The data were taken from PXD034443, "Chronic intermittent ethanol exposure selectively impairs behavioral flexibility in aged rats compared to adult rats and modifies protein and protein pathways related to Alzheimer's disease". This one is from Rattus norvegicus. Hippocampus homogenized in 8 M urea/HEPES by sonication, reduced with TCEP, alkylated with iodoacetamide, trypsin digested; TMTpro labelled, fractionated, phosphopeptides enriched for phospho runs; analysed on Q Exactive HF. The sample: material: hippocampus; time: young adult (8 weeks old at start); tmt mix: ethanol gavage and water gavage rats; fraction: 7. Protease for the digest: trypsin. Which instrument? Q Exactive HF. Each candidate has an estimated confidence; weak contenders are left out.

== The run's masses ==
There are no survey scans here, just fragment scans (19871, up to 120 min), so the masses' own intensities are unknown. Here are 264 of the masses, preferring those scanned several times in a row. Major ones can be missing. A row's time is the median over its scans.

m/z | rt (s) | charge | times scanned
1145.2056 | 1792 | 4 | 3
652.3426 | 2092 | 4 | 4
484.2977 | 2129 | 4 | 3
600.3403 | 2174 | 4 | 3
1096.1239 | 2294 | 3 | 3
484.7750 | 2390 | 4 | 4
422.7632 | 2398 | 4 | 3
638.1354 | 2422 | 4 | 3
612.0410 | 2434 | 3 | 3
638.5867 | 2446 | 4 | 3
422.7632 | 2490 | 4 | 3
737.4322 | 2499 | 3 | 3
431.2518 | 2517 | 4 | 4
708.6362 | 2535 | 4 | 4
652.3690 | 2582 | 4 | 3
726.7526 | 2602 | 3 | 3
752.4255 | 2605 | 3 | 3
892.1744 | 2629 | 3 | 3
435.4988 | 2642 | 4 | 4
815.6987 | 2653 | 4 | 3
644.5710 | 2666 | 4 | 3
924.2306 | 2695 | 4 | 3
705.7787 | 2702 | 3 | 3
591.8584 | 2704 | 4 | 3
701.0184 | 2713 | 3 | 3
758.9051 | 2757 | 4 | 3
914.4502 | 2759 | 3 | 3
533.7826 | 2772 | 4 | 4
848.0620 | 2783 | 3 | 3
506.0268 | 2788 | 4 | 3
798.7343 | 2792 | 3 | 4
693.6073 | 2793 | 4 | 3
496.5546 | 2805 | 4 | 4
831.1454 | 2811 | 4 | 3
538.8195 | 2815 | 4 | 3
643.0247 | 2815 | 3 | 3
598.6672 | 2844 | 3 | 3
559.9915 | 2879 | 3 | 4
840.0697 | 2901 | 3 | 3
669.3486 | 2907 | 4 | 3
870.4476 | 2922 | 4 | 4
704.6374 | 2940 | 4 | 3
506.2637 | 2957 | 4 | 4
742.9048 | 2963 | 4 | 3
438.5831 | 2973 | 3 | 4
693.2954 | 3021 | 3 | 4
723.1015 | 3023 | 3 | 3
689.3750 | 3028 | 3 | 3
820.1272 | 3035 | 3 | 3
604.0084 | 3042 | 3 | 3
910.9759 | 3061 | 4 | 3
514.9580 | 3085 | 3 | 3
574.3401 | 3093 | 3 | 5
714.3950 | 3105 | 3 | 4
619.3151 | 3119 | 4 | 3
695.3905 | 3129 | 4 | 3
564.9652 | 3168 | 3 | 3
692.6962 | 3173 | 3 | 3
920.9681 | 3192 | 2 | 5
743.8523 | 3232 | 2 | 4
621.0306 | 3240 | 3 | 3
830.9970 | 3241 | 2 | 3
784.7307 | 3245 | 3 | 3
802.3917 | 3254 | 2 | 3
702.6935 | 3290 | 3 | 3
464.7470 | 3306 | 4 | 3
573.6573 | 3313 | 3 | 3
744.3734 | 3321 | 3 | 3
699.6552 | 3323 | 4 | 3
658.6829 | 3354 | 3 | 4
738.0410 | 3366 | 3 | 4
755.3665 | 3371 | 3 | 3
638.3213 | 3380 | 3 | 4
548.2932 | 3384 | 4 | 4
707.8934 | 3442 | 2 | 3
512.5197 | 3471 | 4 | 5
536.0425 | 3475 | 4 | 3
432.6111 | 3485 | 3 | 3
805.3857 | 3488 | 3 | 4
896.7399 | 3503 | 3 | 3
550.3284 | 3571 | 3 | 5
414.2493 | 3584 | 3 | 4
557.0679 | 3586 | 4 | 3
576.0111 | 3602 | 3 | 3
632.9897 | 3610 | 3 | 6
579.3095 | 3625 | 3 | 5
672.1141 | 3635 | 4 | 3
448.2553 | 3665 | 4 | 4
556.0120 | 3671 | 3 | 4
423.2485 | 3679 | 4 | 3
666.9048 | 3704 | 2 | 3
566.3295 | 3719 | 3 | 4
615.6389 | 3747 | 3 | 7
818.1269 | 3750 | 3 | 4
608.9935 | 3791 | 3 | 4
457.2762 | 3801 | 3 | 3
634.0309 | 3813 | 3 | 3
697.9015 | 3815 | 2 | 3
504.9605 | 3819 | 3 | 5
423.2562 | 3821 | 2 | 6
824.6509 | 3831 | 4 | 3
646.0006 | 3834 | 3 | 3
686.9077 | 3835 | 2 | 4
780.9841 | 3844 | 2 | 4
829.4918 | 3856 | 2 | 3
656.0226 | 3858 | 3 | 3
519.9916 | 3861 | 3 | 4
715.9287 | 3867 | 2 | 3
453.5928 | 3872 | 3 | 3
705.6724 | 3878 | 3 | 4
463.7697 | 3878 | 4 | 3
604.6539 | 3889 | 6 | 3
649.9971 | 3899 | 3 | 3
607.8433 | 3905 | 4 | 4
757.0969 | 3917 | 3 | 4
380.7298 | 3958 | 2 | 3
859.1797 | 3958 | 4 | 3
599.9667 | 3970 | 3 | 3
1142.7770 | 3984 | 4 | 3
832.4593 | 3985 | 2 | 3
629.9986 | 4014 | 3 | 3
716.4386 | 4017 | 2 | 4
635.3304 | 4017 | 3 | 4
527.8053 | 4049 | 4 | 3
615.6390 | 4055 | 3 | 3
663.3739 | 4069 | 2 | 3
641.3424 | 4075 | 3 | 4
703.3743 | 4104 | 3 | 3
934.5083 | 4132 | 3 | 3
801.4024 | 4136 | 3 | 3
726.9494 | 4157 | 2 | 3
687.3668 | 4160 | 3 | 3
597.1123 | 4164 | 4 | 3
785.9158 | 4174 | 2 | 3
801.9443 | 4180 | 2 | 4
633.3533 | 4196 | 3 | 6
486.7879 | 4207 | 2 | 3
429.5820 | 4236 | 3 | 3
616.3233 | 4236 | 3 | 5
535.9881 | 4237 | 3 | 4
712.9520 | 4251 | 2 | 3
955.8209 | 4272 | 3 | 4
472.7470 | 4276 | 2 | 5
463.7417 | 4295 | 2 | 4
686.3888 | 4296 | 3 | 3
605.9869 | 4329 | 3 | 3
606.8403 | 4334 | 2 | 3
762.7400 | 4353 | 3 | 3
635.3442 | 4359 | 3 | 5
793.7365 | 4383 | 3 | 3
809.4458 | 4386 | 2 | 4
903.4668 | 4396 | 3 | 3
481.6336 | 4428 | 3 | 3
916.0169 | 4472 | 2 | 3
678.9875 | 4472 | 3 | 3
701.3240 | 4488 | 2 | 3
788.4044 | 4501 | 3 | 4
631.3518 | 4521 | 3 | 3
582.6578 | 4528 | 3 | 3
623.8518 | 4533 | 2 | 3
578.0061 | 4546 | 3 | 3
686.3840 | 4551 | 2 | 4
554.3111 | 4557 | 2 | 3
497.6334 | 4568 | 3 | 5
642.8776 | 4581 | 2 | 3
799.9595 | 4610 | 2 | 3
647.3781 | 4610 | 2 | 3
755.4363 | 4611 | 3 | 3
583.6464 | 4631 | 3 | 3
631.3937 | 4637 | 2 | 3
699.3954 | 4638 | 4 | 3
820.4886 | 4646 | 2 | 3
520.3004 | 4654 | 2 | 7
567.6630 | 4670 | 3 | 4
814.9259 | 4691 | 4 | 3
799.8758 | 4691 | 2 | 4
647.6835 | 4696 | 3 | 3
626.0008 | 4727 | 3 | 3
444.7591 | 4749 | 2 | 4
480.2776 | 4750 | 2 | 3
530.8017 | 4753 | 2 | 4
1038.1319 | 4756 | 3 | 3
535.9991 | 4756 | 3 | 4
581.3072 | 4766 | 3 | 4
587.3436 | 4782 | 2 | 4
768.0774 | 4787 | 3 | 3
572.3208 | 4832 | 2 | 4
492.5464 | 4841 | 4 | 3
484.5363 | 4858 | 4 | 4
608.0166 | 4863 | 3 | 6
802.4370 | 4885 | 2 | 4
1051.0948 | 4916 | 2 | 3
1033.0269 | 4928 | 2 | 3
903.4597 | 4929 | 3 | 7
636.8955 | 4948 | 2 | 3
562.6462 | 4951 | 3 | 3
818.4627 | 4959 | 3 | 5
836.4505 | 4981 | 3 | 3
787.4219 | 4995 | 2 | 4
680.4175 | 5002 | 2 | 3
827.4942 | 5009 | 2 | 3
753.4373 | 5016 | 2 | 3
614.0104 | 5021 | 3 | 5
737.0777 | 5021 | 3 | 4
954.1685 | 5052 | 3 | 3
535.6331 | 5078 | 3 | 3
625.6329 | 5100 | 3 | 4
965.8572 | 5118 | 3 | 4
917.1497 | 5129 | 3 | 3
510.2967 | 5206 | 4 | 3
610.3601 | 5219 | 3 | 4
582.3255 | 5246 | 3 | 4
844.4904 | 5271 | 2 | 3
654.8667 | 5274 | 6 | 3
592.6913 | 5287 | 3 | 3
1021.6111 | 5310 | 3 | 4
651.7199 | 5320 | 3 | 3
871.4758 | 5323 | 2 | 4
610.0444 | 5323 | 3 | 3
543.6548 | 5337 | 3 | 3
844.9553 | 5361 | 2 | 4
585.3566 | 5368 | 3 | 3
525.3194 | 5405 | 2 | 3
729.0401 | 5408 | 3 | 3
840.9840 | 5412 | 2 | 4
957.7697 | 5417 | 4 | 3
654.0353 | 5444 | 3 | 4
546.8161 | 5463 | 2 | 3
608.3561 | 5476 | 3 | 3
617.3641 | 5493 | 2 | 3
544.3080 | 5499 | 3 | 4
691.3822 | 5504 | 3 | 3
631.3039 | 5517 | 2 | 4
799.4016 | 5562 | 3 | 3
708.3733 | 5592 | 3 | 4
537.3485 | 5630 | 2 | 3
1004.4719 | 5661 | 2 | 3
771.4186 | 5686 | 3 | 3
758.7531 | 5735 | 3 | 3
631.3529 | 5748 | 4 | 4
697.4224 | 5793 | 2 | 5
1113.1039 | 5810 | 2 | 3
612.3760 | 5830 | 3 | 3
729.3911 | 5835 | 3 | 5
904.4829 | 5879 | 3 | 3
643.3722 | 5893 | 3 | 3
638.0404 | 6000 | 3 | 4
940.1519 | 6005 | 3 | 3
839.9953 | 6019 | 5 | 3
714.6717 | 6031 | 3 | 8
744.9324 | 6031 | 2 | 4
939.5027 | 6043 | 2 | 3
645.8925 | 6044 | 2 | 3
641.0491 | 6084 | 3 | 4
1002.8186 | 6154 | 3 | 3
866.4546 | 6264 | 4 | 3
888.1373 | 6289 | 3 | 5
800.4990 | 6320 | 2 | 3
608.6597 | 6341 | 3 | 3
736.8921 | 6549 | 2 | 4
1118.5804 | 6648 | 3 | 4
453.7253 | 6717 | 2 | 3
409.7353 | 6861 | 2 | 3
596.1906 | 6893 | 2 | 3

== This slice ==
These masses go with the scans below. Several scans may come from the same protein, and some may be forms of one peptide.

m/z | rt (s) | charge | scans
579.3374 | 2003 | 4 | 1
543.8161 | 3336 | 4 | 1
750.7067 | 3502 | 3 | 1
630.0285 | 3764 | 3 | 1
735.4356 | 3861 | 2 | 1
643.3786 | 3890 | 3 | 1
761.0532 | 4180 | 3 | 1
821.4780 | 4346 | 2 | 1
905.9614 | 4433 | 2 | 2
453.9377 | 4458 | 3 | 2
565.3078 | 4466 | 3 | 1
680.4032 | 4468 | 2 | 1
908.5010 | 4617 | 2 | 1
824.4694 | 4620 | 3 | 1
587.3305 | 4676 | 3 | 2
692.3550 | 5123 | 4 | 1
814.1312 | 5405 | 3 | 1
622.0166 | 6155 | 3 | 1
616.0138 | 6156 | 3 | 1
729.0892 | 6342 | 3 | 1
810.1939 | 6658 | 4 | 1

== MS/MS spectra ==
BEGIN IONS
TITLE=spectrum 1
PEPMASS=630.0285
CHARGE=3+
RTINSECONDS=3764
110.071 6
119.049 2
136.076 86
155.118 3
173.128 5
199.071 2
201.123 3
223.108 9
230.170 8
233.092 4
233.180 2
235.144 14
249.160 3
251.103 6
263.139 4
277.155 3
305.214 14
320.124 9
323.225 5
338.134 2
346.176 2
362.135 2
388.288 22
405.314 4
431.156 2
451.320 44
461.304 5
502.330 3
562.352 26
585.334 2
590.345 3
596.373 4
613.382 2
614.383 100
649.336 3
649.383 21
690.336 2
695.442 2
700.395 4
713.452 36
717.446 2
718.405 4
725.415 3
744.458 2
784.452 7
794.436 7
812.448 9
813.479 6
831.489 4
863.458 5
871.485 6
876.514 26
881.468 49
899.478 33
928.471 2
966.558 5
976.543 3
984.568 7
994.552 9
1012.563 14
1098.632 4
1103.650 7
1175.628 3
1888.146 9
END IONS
Assignments: 136.076 (imm(Y)); 173.128 (int SI-CO); 201.123 (int SI); 223.108 (int SY-CO); 233.092 (int SY-H2O); 235.144 (int YV-CO); 249.160 (int IY-CO); 251.103 (int SY); 263.139 (int YV); 277.155 (int IY); 305.214 (whole tag); 320.124 (int SYS-H2O); 338.134 (int SYS); 405.314 (a1); 451.320 (y1); 562.352 (b2); 596.373 (y2-H2O); 614.383 (y2); 649.383 (b3); 695.442 (y3-H2O); 713.452 (y3); 784.452 (a4); 794.436 (b4-H2O); 812.448 (b4); 871.485 (a5); 876.514 (y4); 881.468 (b5-H2O); 899.478 (b5); 984.568 (a6); 994.552 (b6-H2O); 1012.563 (b6); 1175.628 (b7)
Interpretation: K(tmtpro)ESYSIYVYK(tmtpro)
Match confidence: 0.95
Runners-up: none found
Source protein: Core Histone H2A/H2B/H3 domain-containing protein (A0ABK0LRD2)

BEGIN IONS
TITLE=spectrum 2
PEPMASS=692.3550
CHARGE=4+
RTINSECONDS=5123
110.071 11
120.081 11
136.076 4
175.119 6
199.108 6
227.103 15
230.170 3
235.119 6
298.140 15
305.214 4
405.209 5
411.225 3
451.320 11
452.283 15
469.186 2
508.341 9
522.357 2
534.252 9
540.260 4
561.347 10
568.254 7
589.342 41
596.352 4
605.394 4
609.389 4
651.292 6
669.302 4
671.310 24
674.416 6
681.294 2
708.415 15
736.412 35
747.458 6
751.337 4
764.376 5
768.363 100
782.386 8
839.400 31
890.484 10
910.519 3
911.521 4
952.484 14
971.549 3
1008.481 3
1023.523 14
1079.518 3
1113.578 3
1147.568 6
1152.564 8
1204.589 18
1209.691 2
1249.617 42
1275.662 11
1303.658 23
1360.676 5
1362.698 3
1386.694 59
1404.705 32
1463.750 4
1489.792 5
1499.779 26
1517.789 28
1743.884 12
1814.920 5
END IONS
Assignments: 110.071 (imm(H)); 120.081 (imm(F)); 175.119 (y1); 199.108 (int PE-CO); 227.103 (int PE); 235.119 (int PH); 298.140 (int PEA); 305.214 (whole tag); 405.209 (y3); 411.225 (int LPEA); 452.283 (b1); 469.186 (int PGPC(cam)G); 534.252 (y4); 561.347 (a2); 568.254 (int PGPC(cam)GV); 589.342 (b2); 671.310 (y5); 708.415 (a3); 736.412 (b3); 751.337 (y6-NH3); 768.363 (y6); 839.400 (y7); 890.484 (b5); 952.484 (y8); 1023.523 (y9); 1147.568 (b7); 1152.564 (y10); 1204.589 (b8); 1249.617 (y11); 1275.662 (a9); 1303.658 (b9); 1362.698 (y12); 1386.694 (b10-H2O); 1404.705 (b10); 1463.750 (y13); 1489.792 (a11); 1499.779 (b11-H2O); 1517.789 (b11); 1743.884 (b13); 1814.920 (b14)
Interpretation: (tmtpro)-FHFPGPC(cam)GVTLPEALAPHETER
Match confidence: 0.99
Runners-up: none found
Source protein: NAD-dependent protein deacylase sirtuin-5, mitochondrial (Sirt5, Q68FX9)

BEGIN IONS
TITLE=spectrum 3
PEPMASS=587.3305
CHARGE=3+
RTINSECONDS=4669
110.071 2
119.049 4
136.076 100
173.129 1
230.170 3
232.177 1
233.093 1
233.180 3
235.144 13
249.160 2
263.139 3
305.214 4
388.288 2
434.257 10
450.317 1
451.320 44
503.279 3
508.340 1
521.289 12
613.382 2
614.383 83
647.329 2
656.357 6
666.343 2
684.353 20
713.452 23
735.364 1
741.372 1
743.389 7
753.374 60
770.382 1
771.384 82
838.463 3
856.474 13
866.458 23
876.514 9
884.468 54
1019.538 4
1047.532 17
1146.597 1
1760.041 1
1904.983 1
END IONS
Relative to scan 1, this peptide measures about 128.09 Da lighter. Shared peaks include that scan's y1, y2, y3 and y4. Moved by the same mass: that scan's b2 to 434.257 (b1 here), b3 to 521.289 (b2 here), b4 to 684.353 (b3 here), b5 to 771.384 (b4 here), b6 to 884.468 (b5 here).
Assignments: 136.076 (imm(Y)); 235.144 (int YV-CO); 263.139 (int YV); 305.214 (whole tag); 434.257 (b1); 451.320 (y1); 503.279 (b2-H2O); 521.289 (b2); 614.383 (y2); 656.357 (a3); 666.343 (b3-H2O); 684.353 (b3); 713.452 (y3); 743.389 (a4); 753.374 (b4-H2O); 771.384 (b4); 856.474 (a5); 866.458 (b5-H2O); 876.514 (y4); 884.468 (b5); 1019.538 (a6); 1047.532 (b6); 1146.597 (b7)
Interpretation: (tmtpro)-ESYSIYVYK(tmtpro)
Match confidence: 0.99
Runners-up: none found
Source protein: Core Histone H2A/H2B/H3 domain-containing protein (A0ABK0LRD2)

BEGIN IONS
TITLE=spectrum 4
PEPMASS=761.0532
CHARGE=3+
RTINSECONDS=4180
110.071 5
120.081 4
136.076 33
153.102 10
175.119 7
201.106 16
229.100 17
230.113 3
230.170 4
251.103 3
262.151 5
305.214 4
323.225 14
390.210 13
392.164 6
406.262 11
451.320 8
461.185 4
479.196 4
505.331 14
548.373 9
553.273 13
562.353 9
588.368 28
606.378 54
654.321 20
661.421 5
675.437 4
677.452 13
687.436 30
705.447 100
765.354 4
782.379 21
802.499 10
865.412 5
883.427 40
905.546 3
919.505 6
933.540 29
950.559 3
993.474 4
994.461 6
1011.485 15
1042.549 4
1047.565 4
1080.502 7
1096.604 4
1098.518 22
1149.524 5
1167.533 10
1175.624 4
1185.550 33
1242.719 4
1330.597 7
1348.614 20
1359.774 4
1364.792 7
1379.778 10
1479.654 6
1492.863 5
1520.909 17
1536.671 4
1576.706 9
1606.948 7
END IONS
Assignments: 136.076 (imm(Y)); 175.119 (y1); 201.106 (int PM-CO); 229.100 (int PM); 230.113 (int QT); 251.103 (int YS); 262.151 (y2); 305.214 (whole tag); 390.210 (y4); 392.164 (int PMY); 406.262 (b1); 479.196 (int PMYS); 505.331 (b2); 553.273 (y5); 588.368 (b3-H2O); 606.378 (b3); 654.321 (y6); 677.452 (a4); 687.436 (b4-H2O); 705.447 (b4); 765.354 (y7-NH3); 782.379 (y7); 802.499 (b5); 865.412 (y8-H2O); 883.427 (y8); 905.546 (a6); 933.540 (b6); 993.474 (y9-H2O); 994.461 (y9-NH3); 1011.485 (y9); 1080.502 (y10-H2O); 1096.604 (b7); 1098.518 (y10); 1167.533 (y11-H2O); 1185.550 (y11); 1330.597 (y12-H2O); 1348.614 (y12); 1479.654 (y13); 1576.706 (y14)
Interpretation: (tmtpro)-TVTVPMYSSQTQTYGASR
Match confidence: 0.99
Runners-up: none found
Source protein: a variant or close relative of Potassium voltage-gated channel subfamily KQT member 2 (Kcnq2, O88943)

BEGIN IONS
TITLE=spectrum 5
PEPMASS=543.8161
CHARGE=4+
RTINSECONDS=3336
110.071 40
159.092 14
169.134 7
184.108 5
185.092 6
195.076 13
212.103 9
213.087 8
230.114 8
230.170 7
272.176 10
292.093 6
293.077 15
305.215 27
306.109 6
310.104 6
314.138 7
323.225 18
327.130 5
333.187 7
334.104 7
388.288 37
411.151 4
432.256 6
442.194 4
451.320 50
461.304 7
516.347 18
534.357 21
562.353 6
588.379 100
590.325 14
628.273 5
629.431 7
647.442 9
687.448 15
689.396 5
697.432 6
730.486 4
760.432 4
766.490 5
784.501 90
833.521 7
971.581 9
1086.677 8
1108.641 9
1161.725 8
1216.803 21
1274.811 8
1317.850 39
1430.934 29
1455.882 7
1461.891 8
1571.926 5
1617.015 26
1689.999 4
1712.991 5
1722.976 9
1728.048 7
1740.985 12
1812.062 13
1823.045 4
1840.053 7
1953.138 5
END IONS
Assignments: 110.071 (imm(H)); 159.092 (imm(W)); 184.108 (a2); 185.092 (int PD-CO); 195.076 (b2-NH3); 212.103 (b2); 213.087 (int PD); 230.114 (int TQ); 305.215 (whole tag); 310.104 (b3-NH3); 327.130 (b3); 411.151 (b4-NH3); 442.194 (int PDTQ); 451.320 (y1); 516.347 (int TK(tmtpro)-H2O); 534.357 (int TK(tmtpro)); 588.379 (y2); 628.273 (int PDTQW); 629.431 (int K(tmtpro)PV); 647.442 (int ITK(tmtpro)); 687.448 (y3); 766.490 (y4-H2O); 784.501 (y4); 833.521 (int WITK(tmtpro)); 1216.803 (y5); 1317.850 (y6); 1430.934 (y7); 1617.015 (y8); 1728.048 (y9-NH3)
Interpretation: NPDTQWITK(tmtpro)PVHK(tmtpro)
Match confidence: 0.99
Runners-up: none found
Source protein: Large ribosomal subunit protein eL15 (Rpl15, P61314)

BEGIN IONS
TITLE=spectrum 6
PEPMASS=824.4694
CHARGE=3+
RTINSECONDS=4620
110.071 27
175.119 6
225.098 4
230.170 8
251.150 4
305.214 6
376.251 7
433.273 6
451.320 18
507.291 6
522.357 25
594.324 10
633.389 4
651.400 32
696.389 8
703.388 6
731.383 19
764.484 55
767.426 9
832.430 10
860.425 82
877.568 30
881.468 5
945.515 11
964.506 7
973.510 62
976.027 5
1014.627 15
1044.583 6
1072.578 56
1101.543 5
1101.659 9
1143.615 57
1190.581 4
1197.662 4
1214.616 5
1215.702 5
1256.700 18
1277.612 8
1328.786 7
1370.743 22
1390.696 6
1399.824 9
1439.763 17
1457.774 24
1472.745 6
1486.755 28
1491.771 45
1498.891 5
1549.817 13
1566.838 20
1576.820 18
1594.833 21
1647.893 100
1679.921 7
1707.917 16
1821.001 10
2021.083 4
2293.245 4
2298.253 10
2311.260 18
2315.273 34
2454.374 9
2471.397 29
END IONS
Assignments: 110.071 (imm(H)); 225.098 (int SH); 251.150 (int HL); 305.214 (whole tag); 376.251 (b1); 451.320 (y1); 507.291 (b2); 522.357 (y2); 594.324 (b3); 633.389 (y3-H2O); 651.400 (y3); 703.388 (a4); 731.383 (b4); 764.484 (y4); 832.430 (a5); 860.425 (b5); 877.568 (y5); 945.515 (a6); 973.510 (b6); 1014.627 (y6); 1044.583 (a7); 1072.578 (b7); 1101.659 (y7); 1143.615 (b8); 1215.702 (y8); 1256.700 (b9); 1328.786 (y9); 1370.743 (b10); 1399.824 (y10); 1439.763 (b11-H2O); 1457.774 (b11); 1498.891 (y11); 1566.838 (a12); 1576.820 (b12-H2O); 1594.833 (b12); 1679.921 (a13); 1707.917 (b13); 1821.001 (b14); 2021.083 (b16); 2471.397 (precursor)
Interpretation: (tmtpro)-AMSHEIVALNSHLLEAK(tmtpro)
Match confidence: 0.99
Runners-up: none found
Source protein: Brain-enriched guanylate kinase-associated protein (Begain, O88881)

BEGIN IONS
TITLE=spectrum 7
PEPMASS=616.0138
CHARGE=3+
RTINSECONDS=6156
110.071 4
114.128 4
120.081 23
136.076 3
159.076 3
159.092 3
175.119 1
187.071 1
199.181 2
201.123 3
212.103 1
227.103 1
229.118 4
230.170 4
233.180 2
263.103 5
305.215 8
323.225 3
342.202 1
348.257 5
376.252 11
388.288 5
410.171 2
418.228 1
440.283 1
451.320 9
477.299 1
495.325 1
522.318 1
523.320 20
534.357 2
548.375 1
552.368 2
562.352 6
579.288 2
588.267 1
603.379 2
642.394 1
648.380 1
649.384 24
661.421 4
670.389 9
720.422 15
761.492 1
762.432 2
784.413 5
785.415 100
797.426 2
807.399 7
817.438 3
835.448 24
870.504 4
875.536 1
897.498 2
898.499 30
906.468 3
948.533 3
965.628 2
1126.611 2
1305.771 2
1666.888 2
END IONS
Assignments: 120.081 (imm(F)); 159.076 (int DA-CO); 187.071 (int DA); 201.123 (int DL-CO); 229.118 (int DL); 263.103 (int FD); 305.215 (whole tag); 342.202 (int DLI); 348.257 (a1); 376.252 (b1); 410.171 (int FFD); 418.228 (y5^2+); 451.320 (y1); 495.325 (a2); 523.320 (b2); 534.357 (y2-H2O); 552.368 (y2); 642.394 (a3); 649.384 (y3); 670.389 (b3); 720.422 (y4); 785.415 (b4); 817.438 (y5-H2O); 835.448 (y5); 870.504 (a5); 898.499 (b5); 948.533 (y6); 1126.611 (b7)
Interpretation: (tmtpro)-AFFDLIDAD(-h2o)TK(tmtpro)
Match confidence: 0.80
Runners-up: (tmtpro)-AFFDLIDADT(-h2o)K(tmtpro) - 0.05
Source protein: GPI inositol-deacylase (Pgap1, Q765A7)

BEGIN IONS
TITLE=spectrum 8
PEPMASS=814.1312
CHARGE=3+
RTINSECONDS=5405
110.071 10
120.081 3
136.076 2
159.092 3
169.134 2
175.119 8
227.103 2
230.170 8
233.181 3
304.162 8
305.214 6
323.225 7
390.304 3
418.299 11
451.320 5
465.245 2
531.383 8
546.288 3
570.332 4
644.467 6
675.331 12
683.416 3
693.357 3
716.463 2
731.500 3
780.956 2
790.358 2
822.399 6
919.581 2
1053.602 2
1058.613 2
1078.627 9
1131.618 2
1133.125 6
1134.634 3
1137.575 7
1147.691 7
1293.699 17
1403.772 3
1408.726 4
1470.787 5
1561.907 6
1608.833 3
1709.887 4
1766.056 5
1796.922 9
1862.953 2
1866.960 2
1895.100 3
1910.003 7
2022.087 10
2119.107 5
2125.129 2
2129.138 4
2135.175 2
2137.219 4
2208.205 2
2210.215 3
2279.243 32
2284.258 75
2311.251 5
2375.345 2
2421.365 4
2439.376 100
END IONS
Assignments: 175.119 (y1); 304.162 (y2); 305.214 (whole tag); 390.304 (a1); 418.299 (b1); 531.383 (b2); 546.288 (y4); 644.467 (b3); 675.331 (y5); 731.500 (b4); 790.358 (y6); 919.581 (b6); 1147.691 (b8); 1293.699 (y8); 1408.726 (y9); 1608.833 (y11); 1709.887 (y12); 1766.056 (b11); 1796.922 (y13); 1895.100 (b12); 1910.003 (y14); 2137.219 (b14)
Interpretation: (tmtpro)-LLLSTSLDAK(tmtpro)DELEER
Match confidence: 0.99
Runners-up: none found
Source protein: Integrator complex subunit 3 (Ints3, D3ZUT9)

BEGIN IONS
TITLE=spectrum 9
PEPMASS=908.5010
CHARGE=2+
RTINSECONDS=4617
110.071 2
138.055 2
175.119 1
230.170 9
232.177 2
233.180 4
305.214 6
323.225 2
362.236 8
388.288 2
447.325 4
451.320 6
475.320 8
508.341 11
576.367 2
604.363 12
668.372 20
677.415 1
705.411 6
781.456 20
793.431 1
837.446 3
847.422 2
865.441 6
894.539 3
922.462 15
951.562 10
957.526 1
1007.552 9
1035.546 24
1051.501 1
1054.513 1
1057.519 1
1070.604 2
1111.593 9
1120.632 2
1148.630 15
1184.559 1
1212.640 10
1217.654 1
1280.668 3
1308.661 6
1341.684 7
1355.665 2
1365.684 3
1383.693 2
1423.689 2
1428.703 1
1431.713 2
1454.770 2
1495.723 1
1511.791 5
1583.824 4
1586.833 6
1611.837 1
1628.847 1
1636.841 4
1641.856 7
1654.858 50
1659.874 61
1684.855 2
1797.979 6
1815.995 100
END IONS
Assignments: 305.214 (whole tag); 362.236 (b1); 447.325 (a2); 451.320 (y1); 475.320 (b2); 508.341 (y2); 576.367 (a3); 604.363 (b3); 668.372 (y3); 677.415 (a4); 705.411 (b4); 781.456 (y4); 837.446 (a5); 847.422 (b5-H2O); 865.441 (b5); 894.539 (y5); 922.462 (b6); 951.562 (y6); 1007.552 (a7); 1035.546 (b7); 1111.593 (y7); 1120.632 (a8); 1148.630 (b8); 1212.640 (y8); 1280.668 (a9); 1308.661 (b9); 1341.684 (y9); 1365.684 (b10); 1454.770 (y10); 1815.995 (precursor)
Interpretation: (tmtpro)-GIETC(cam)GILC(cam)GK(tmtpro)
Match confidence: 0.99
Runners-up: none found
Source protein: AMSH-like protease (Stambpl1, M0RA63)

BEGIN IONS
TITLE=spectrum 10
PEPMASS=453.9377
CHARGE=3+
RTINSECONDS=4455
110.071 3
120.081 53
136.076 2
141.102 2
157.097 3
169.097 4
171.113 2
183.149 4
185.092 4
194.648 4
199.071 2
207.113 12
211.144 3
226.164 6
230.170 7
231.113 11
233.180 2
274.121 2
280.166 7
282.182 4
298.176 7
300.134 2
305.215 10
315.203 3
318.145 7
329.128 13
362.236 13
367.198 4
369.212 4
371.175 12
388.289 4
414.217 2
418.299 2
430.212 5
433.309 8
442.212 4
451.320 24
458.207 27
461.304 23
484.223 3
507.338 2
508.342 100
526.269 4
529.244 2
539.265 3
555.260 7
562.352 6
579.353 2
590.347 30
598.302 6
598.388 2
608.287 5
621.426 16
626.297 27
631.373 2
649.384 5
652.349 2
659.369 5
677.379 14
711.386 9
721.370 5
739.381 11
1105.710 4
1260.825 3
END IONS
Assignments: 141.102 (int PA-CO); 157.097 (a2); 169.097 (int PA); 171.113 (int LG); 183.149 (int PI-CO); 185.092 (b2); 211.144 (int PI); 226.164 (y1^2+); 274.121 (int IC(cam)); 280.166 (b3-H2O); 282.182 (int PAL); 298.176 (b3); 305.215 (whole tag); 329.128 (int C(cam)PA); 371.175 (int PIC(cam)); 430.212 (a4); 433.309 (y1-H2O); 442.212 (int IC(cam)PA); 451.320 (y1); 458.207 (b4); 508.342 (y2); 539.265 (int PIC(cam)PA); 555.260 (b5); 598.302 (a6); 608.287 (b6-H2O); 621.426 (y3); 626.297 (b6); 652.349 (int PIC(cam)PAL); 711.386 (a7); 721.370 (b7-H2O); 739.381 (b7)
Interpretation: SPIC(cam)PALLGK(tmtpro)
Match confidence: 0.99
Runners-up: none found
Source protein: NAD-dependent protein deacylase sirtuin-5, mitochondrial (Sirt5, Q68FX9)

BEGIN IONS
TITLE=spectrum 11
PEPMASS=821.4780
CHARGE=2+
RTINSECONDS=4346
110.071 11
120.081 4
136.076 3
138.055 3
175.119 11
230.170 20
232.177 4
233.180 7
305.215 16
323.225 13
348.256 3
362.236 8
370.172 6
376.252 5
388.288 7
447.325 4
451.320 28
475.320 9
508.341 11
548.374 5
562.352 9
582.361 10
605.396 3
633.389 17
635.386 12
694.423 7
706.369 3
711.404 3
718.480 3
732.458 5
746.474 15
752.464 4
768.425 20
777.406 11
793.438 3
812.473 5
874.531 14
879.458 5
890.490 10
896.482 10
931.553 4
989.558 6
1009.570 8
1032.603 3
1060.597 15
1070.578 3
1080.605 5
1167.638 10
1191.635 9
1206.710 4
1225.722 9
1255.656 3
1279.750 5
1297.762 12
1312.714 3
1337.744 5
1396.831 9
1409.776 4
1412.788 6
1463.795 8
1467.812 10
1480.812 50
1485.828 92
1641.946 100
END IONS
Assignments: 305.215 (whole tag); 362.236 (b1); 447.325 (a2); 451.320 (y1); 475.320 (b2); 562.352 (b3); 582.361 (y2); 605.396 (a4); 633.389 (b4); 711.404 (y3); 718.480 (a5); 746.474 (b5); 768.425 (y4); 812.473 (precursor-H2O^2+); 874.531 (b6); 879.458 (y5-NH3); 896.482 (y5); 931.553 (b7); 1009.570 (y6); 1032.603 (a8); 1060.597 (b8); 1080.605 (y7); 1167.638 (y8); 1191.635 (b9); 1641.946 (precursor)
Interpretation: (tmtpro)-GISALQGEMK(tmtpro)
Match confidence: 0.99
Runners-up: none found
Source protein: Conserved oligomeric Golgi complex subunit 1 (Cog1, A0A8I6AFV4)

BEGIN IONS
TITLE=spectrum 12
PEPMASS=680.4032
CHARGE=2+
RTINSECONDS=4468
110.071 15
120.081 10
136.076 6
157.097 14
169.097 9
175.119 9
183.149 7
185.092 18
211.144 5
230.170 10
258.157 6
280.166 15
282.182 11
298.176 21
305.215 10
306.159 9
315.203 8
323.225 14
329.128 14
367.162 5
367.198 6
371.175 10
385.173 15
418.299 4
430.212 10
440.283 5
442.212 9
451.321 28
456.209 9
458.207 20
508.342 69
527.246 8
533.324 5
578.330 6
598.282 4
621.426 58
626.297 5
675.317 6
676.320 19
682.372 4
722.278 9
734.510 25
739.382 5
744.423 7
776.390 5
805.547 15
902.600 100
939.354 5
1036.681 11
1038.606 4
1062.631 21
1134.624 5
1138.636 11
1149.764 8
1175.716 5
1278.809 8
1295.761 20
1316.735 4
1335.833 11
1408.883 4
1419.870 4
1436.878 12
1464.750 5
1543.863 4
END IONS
Same neutral mass as scan 10, in a different charge state and at about the same time. The peaks in common include scan 10's b2, b3, b4, b6, b7, y1, y2 and y3.
Assignments: 157.097 (a2); 169.097 (int PA); 183.149 (int PI-CO); 185.092 (b2); 211.144 (int PI); 280.166 (b3-H2O); 282.182 (int PAL); 298.176 (b3); 305.215 (whole tag); 329.128 (int C(cam)PA); 371.175 (int PIC(cam)); 430.212 (a4); 442.212 (int IC(cam)PA); 451.321 (y1); 458.207 (b4); 508.342 (y2); 621.426 (y3); 626.297 (b6); 734.510 (y4); 739.382 (b7); 805.547 (y5); 902.600 (y6); 1062.631 (y7); 1175.716 (y8)
Interpretation: SPIC(cam)PALLGK(tmtpro)
Match confidence: 0.99
Runners-up: none found
Source protein: NAD-dependent protein deacylase sirtuin-5, mitochondrial (Sirt5, Q68FX9)

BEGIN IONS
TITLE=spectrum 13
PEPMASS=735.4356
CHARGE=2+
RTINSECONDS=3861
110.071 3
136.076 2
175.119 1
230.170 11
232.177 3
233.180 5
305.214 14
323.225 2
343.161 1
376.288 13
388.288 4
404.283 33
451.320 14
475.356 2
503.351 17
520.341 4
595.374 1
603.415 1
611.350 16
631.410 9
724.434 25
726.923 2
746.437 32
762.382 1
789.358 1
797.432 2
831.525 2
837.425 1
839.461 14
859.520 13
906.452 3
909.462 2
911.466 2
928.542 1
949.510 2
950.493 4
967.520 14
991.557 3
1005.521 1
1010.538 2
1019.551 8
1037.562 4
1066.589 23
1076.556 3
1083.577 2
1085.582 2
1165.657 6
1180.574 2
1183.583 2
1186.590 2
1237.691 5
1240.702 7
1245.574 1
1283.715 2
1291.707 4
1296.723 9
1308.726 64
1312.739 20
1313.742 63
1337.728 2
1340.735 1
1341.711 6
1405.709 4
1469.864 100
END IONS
Assignments: 305.214 (whole tag); 343.161 (int VQD); 376.288 (a1); 404.283 (b1); 451.320 (y1); 475.356 (a2); 503.351 (b2); 603.415 (a3); 611.350 (y2); 631.410 (b3); 724.434 (y3); 726.923 (precursor-NH3^2+); 746.437 (b4); 831.525 (a5); 839.461 (y4); 859.520 (b5); 949.510 (y5-H2O); 950.493 (y5-NH3); 967.520 (y5); 991.557 (a6); 1019.551 (b6); 1066.589 (y6); 1469.864 (precursor)
Interpretation: (tmtpro)-VVQDLC(cam)K(tmtpro)
Match confidence: 0.90
Runners-up: (tmtpro)-VVQDIC(cam)K(tmtpro) - 0.10
Source protein: Electron transfer flavoprotein subunit alpha, mitochondrial (Etfa, P13803)

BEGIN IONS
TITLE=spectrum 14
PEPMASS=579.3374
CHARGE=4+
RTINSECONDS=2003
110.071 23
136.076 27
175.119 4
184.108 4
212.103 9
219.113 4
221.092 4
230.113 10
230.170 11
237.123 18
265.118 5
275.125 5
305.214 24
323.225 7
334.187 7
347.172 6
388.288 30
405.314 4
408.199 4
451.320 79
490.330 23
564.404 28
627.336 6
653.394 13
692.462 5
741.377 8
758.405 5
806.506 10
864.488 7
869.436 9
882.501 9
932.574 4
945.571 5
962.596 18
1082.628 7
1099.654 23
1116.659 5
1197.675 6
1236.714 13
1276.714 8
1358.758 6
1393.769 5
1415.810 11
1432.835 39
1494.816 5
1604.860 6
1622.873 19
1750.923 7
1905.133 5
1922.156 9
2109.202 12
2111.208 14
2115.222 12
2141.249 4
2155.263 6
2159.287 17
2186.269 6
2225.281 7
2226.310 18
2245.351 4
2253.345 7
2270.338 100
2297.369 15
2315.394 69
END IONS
Assignments: 110.071 (imm(H)); 136.076 (imm(Y)); 212.103 (b3-H2O); 221.092 (int YG); 230.113 (b3); 237.123 (int TY-CO); 265.118 (int TY); 275.125 (int HH); 305.214 (whole tag); 334.187 (int PVH); 408.199 (int HGVN); 451.320 (y1); 490.330 (int GK(tmtpro)); 564.404 (y2); 627.336 (int PVHHGV); 653.394 (int YGK(tmtpro)); 692.462 (y3); 806.506 (y4); 864.488 (b6-H2O); 882.501 (b6); 945.571 (y6-NH3); 962.596 (y6); 1082.628 (y7-NH3); 1099.654 (y7); 1197.675 (b9-H2O); 1236.714 (y8); 1415.810 (y10-NH3); 1432.835 (y10); 1604.860 (b13-H2O); 1622.873 (b13); 1750.923 (b14); 1905.133 (y12-NH3); 1922.156 (y12); 2186.269 (y14)
Interpretation: GATYGK(tmtpro)PVHHGVNQLK(tmtpro)
Match confidence: 0.99
Runners-up: none found
Source protein: Large ribosomal subunit protein eL15 (Rpl15, P61314)

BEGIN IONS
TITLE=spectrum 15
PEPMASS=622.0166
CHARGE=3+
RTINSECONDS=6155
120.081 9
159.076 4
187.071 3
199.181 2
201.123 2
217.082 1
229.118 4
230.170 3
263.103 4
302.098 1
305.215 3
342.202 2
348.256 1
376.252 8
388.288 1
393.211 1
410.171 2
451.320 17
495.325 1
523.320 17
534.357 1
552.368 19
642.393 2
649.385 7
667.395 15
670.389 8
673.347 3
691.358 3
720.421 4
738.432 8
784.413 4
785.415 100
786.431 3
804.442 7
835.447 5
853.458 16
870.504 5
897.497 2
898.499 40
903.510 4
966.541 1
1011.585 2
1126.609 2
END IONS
Assignments: 120.081 (imm(F)); 159.076 (int DA-CO); 187.071 (int DA); 201.123 (int DL-CO); 217.082 (int DT); 229.118 (int DL); 263.103 (int FD); 302.098 (int DAD); 305.215 (whole tag); 342.202 (int DLI); 348.256 (a1); 376.252 (b1); 410.171 (int FFD); 451.320 (y1); 495.325 (a2); 523.320 (b2); 534.357 (y2-H2O); 552.368 (y2); 642.393 (a3); 649.385 (y3-H2O); 667.395 (y3); 670.389 (b3); 720.421 (y4-H2O); 738.432 (y4); 785.415 (b4); 835.447 (y5-H2O); 853.458 (y5); 870.504 (a5); 898.499 (b5); 966.541 (y6); 1011.585 (b6); 1126.609 (b7)
Interpretation: (tmtpro)-AFFDLIDADTK(tmtpro)
Match confidence: 0.99
Runners-up: none found
Source protein: GPI inositol-deacylase (Pgap1, Q765A7)

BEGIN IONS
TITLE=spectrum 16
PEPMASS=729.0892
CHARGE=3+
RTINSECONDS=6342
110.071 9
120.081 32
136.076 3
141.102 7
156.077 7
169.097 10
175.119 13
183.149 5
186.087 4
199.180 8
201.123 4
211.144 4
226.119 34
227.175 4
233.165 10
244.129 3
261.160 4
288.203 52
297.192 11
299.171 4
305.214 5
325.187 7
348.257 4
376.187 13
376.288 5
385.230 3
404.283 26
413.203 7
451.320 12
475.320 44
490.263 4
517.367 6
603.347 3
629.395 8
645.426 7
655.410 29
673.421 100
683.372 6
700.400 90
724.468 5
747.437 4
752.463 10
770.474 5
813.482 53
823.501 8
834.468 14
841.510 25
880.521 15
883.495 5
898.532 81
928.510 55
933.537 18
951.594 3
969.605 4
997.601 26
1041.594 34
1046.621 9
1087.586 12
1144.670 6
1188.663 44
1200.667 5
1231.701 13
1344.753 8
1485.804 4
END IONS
Assignments: none made
Interpretation: unidentified

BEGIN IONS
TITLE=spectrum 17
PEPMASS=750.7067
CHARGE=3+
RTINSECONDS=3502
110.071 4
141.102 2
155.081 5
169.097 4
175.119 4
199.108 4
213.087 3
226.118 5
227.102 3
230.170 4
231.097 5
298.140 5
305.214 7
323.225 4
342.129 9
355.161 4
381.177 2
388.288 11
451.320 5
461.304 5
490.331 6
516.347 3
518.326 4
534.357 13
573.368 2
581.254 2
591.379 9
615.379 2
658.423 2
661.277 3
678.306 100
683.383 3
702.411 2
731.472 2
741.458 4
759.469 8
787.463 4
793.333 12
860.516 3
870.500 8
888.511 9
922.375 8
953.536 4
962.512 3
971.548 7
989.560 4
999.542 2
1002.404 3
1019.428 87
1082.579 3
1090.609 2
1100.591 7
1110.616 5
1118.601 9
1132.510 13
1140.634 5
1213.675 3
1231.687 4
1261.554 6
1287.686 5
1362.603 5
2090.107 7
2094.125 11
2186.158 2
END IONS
Assignments: 141.102 (int PA-CO); 155.081 (int GP); 169.097 (int PA); 175.119 (y1); 199.108 (int PE-CO); 213.087 (int DP); 226.118 (int GPA); 227.102 (int PE); 231.097 (int ET); 298.140 (int PAE); 305.214 (whole tag); 342.129 (int PED); 355.161 (int GPAE); 490.331 (int K(tmtpro)G); 516.347 (b2-H2O); 534.357 (b2); 573.368 (b3-H2O); 581.254 (y5); 591.379 (b3); 658.423 (int K(tmtpro)GPA); 661.277 (y6-NH3); 678.306 (y6); 731.472 (a5); 741.458 (b5-H2O); 759.469 (b5); 793.333 (y7); 860.516 (a6); 870.500 (b6-H2O); 888.511 (b6); 922.375 (y8); 971.548 (b7-H2O); 989.560 (b7); 1002.404 (y9-NH3); 1019.428 (y9); 1090.609 (a8); 1100.591 (b8-H2O); 1118.601 (b8); 1132.510 (y10); 1213.675 (b9-H2O); 1231.687 (b9); 1261.554 (y11); 1362.603 (y12)
Interpretation: TK(tmtpro)GPAETELPEDPSMMGR
Match confidence: 0.99
Runners-up: none found
Source protein: Potassium voltage-gated channel subfamily KQT member 2 (Kcnq2, O88943)

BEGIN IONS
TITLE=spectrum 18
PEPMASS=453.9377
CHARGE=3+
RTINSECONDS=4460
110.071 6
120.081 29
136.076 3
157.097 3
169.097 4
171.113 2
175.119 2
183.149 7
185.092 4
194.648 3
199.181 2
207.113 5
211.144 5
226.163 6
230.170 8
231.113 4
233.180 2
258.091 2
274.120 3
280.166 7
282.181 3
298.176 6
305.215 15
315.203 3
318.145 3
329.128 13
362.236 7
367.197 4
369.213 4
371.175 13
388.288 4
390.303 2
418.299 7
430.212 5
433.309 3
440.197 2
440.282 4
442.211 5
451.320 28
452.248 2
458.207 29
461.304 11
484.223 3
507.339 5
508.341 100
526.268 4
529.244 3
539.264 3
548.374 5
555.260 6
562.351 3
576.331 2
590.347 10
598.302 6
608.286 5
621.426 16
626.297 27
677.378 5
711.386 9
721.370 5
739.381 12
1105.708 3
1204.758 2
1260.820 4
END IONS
The same precursor as scan 10 and at about the same time. Recurring here: that scan's b4, b5, b6, b7, y1, y1^2+, y2 and y3.
Assignments: 157.097 (a2); 169.097 (int PA); 171.113 (int LG); 183.149 (int PI-CO); 185.092 (b2); 211.144 (int PI); 226.163 (y1^2+); 258.091 (int C(cam)P); 274.120 (int IC(cam)); 280.166 (b3-H2O); 282.181 (int PAL); 298.176 (b3); 305.215 (whole tag); 329.128 (int C(cam)PA); 371.175 (int PIC(cam)); 430.212 (a4); 433.309 (y1-H2O); 440.197 (b4-H2O); 442.211 (int IC(cam)PA); 451.320 (y1); 458.207 (b4); 508.341 (y2); 539.264 (int PIC(cam)PA); 555.260 (b5); 598.302 (a6); 608.286 (b6-H2O); 621.426 (y3); 626.297 (b6); 711.386 (a7); 721.370 (b7-H2O); 739.381 (b7)
Interpretation: SPIC(cam)PALLGK(tmtpro)
Match confidence: 0.99
Runners-up: none found
Source protein: NAD-dependent protein deacylase sirtuin-5, mitochondrial (Sirt5, Q68FX9)

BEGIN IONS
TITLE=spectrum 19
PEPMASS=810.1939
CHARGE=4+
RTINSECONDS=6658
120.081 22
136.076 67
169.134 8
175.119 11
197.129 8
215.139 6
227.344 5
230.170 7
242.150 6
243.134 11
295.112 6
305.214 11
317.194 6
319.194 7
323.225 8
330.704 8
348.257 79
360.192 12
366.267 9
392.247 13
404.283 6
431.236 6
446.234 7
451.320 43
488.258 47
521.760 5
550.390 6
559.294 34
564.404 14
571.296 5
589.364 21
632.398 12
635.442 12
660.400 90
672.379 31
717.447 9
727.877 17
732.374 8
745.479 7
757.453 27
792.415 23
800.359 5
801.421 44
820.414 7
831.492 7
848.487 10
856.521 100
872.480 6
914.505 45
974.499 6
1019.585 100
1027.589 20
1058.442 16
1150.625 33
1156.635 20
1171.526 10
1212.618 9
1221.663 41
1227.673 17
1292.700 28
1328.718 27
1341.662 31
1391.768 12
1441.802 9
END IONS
Assignments: 136.076 (imm(Y)); 169.134 (int PV-CO); 175.119 (y1); 197.129 (int PV); 215.139 (int LT); 242.150 (int AAV); 243.134 (int LE); 295.112 (int YM); 305.214 (whole tag); 317.194 (y3); 360.192 (int PVY); 404.283 (b1); 431.236 (y4); 488.258 (y5); 559.294 (y6); 589.364 (b4); 660.400 (b5); 672.379 (y7); 757.453 (b6); 801.421 (y8); 856.521 (b7); 914.505 (y9); 1019.585 (b8); 1027.589 (y10); 1150.625 (b9); 1156.635 (y11); 1221.663 (b10); 1227.673 (y12); 1292.700 (b11); 1328.718 (y13); 1391.768 (b12); 1441.802 (y14)
Interpretation: (tmtpro)-VGAGAPVYMAAVLEYLTAEILELAGNAAR
Match confidence: 0.99
Runners-up: none found
Source protein: Core Histone H2A/H2B/H3 domain-containing protein (A0ABK0LRD2)

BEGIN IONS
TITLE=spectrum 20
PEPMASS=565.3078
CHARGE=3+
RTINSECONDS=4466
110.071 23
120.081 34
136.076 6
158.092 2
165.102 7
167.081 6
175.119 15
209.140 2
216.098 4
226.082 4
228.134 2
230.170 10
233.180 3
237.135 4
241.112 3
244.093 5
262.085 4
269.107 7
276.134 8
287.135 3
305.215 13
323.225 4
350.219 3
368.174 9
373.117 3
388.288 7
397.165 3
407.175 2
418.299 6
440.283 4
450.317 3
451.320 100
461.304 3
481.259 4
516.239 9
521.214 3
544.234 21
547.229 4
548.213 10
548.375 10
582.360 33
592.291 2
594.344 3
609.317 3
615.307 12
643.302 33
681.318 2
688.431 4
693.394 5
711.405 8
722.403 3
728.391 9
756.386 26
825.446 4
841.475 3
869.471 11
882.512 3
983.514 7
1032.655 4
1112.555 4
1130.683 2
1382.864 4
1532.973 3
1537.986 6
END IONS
Assignments: 110.071 (imm(H)); 120.081 (imm(F)); 209.140 (int HV-CO); 216.098 (int NE-CO); 226.082 (int NE-H2O); 228.134 (int LN); 237.135 (int HV); 241.112 (int MH-CO); 244.093 (int NE); 269.107 (int MH); 276.134 (b2); 305.215 (whole tag); 350.219 (int HVL); 368.174 (int MHV); 397.165 (int QMH); 407.175 (b3); 451.320 (y1); 481.259 (int MHVL); 516.239 (a4); 544.234 (b4); 582.360 (y2); 615.307 (a5); 643.302 (b5); 693.394 (y3-H2O); 711.405 (y3); 728.391 (a6); 756.386 (b6); 825.446 (y4); 841.475 (a7); 869.471 (b7); 983.514 (b8); 1112.555 (b9)
Interpretation: FQMHVLLNEMK(tmtpro)
Match confidence: 0.99
Runners-up: none found
Source protein: AMP deaminase 2 (Ampd2, Q02356)

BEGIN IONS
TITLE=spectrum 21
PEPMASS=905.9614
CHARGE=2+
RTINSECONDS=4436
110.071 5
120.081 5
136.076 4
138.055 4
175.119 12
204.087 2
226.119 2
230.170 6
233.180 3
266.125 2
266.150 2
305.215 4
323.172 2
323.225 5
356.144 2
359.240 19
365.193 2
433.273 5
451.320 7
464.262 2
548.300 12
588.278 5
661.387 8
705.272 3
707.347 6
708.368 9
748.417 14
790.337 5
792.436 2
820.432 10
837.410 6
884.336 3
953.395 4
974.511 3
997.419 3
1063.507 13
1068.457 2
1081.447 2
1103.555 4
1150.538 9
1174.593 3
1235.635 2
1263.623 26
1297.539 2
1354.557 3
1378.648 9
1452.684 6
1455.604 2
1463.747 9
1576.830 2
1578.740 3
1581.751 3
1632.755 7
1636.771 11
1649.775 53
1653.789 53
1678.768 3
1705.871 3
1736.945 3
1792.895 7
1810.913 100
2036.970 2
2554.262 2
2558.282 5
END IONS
Assignments: 136.076 (imm(Y)); 175.119 (y1); 305.215 (whole tag); 356.144 (int PEE); 359.240 (y3); 433.273 (b1); 548.300 (b2); 661.387 (b3); 705.272 (int PEEAYD); 708.368 (y6); 748.417 (b4); 837.410 (y7); 974.511 (b6); 1063.507 (y9); 1103.555 (b7); 1150.538 (y10); 1174.593 (b8); 1263.623 (y11); 1378.648 (y12); 1452.684 (b10); 1810.913 (precursor)
Interpretation: (tmtpro)-QDLSPEEAYDLAR
Match confidence: 0.99
Runners-up: none found
Source protein: Proteasome subunit beta type-8 (Psmb8, P28064)

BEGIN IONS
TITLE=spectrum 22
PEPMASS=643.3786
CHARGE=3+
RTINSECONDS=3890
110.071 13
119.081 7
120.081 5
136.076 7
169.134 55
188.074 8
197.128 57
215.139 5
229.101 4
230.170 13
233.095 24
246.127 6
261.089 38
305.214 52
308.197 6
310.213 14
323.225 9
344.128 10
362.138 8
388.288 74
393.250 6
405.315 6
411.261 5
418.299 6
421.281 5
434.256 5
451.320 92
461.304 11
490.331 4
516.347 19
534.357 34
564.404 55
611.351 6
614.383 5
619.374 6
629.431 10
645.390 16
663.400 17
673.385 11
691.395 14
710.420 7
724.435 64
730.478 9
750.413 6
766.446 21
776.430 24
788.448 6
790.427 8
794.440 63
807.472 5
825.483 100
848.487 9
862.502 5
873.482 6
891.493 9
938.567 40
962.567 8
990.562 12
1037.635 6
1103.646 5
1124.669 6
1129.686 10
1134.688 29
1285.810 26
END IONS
Assignments: 169.134 (int PV-CO); 197.128 (int PV); 215.139 (int IT); 233.095 (a2); 261.089 (b2); 305.214 (whole tag); 310.213 (int PVI); 344.128 (b3-H2O); 362.138 (b3); 411.261 (int PVIT); 451.320 (y1); 516.347 (int TK(tmtpro)-H2O); 534.357 (int TK(tmtpro)); 564.404 (y2); 629.431 (int K(tmtpro)PV); 645.390 (int ETK(tmtpro)-H2O); 663.400 (int ETK(tmtpro)); 724.435 (y3); 730.478 (int TK(tmtpro)PV); 766.446 (a4); 776.430 (b4-H2O); 794.440 (b4); 807.472 (y4-H2O); 825.483 (y4); 873.482 (b5-H2O); 891.493 (b5); 938.567 (y5); 962.567 (a6); 990.562 (b6); 1037.635 (y6); 1103.646 (b7); 1134.688 (y7)
Interpretation: METK(tmtpro)PVITC(cam)LK(tmtpro)
Match confidence: 0.99
Runners-up: none found
Source protein: Tetraspanin (Tspan7, A0A9K3Y7X8)

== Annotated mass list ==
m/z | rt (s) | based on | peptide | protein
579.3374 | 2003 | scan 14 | GATYGK(tmtpro)PVHHGVNQLK(tmtpro) | Rpl15
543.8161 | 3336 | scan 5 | NPDTQWITK(tmtpro)PVHK(tmtpro) | Rpl15
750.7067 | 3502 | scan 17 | TK(tmtpro)GPAETELPEDPSMMGR | Kcnq2
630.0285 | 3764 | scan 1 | K(tmtpro)ESYSIYVYK(tmtpro) | Core Histone H2A/H2B/H3 domain-containing protein (A0ABK0LRD2)
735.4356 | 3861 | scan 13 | (tmtpro)-VVQDLC(cam)K(tmtpro) | Etfa
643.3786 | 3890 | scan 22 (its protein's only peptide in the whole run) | METK(tmtpro)PVITC(cam)LK(tmtpro) | Tspan7 (rests on one peptide)
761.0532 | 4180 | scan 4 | (tmtpro)-TVTVPMYSSQTQTYGASR | a variant or close relative of Kcnq2
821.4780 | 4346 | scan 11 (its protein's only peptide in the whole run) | (tmtpro)-GISALQGEMK(tmtpro) | Cog1 (rests on one peptide)
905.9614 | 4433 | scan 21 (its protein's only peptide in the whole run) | (tmtpro)-QDLSPEEAYDLAR | Psmb8 (rests on one peptide)
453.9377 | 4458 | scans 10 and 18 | SPIC(cam)PALLGK(tmtpro) | Sirt5
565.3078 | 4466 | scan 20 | FQMHVLLNEMK(tmtpro) | Ampd2
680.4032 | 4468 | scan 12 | SPIC(cam)PALLGK(tmtpro) | Sirt5
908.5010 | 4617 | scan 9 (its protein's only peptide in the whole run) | (tmtpro)-GIETC(cam)GILC(cam)GK(tmtpro) | Stambpl1 (rests on one peptide)
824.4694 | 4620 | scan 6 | (tmtpro)-AMSHEIVALNSHLLEAK(tmtpro) | Begain
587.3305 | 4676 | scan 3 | (tmtpro)-ESYSIYVYK(tmtpro) | Core Histone H2A/H2B/H3 domain-containing protein (A0ABK0LRD2)
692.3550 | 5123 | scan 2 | (tmtpro)-FHFPGPC(cam)GVTLPEALAPHETER | Sirt5
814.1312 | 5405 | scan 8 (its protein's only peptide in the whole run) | (tmtpro)-LLLSTSLDAK(tmtpro)DELEER | Ints3 (rests on one peptide)
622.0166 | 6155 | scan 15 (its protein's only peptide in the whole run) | (tmtpro)-AFFDLIDADTK(tmtpro) | Pgap1 (rests on one peptide)
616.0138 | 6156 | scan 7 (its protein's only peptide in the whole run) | (tmtpro)-AFFDLIDAD(-h2o)TK(tmtpro) (site uncertain) | Pgap1 (rests on one peptide)
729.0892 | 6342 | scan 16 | no label | -
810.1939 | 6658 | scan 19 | (tmtpro)-VGAGAPVYMAAVLEYLTAEILELAGNAAR | Core Histone H2A/H2B/H3 domain-containing protein (A0ABK0LRD2)

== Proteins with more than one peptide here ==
- Scans 1, 3 and 19: 3 peptides of Core Histone H2A/H2B/H3 domain-containing protein (A0ABK0LRD2). These scans cover residues 44-72 and 109-118 of its 200 residues.
- Scans 2, 10, 12 and 18: 2 peptides of NAD-dependent protein deacylase sirtuin-5, mitochondrial (Sirt5, Q68FX9). These scans cover residues 178-187 and 287-308 of its 310 residues.
- Scans 4 and 17: 2 peptides of Potassium voltage-gated channel subfamily KQT member 2 (Kcnq2, O88943) or of its close relatives.
- Scans 5 and 14: 2 peptides of Large ribosomal subunit protein eL15 (Rpl15, P61314). These scans cover residues 78-93 and 145-157 of its 204 residues.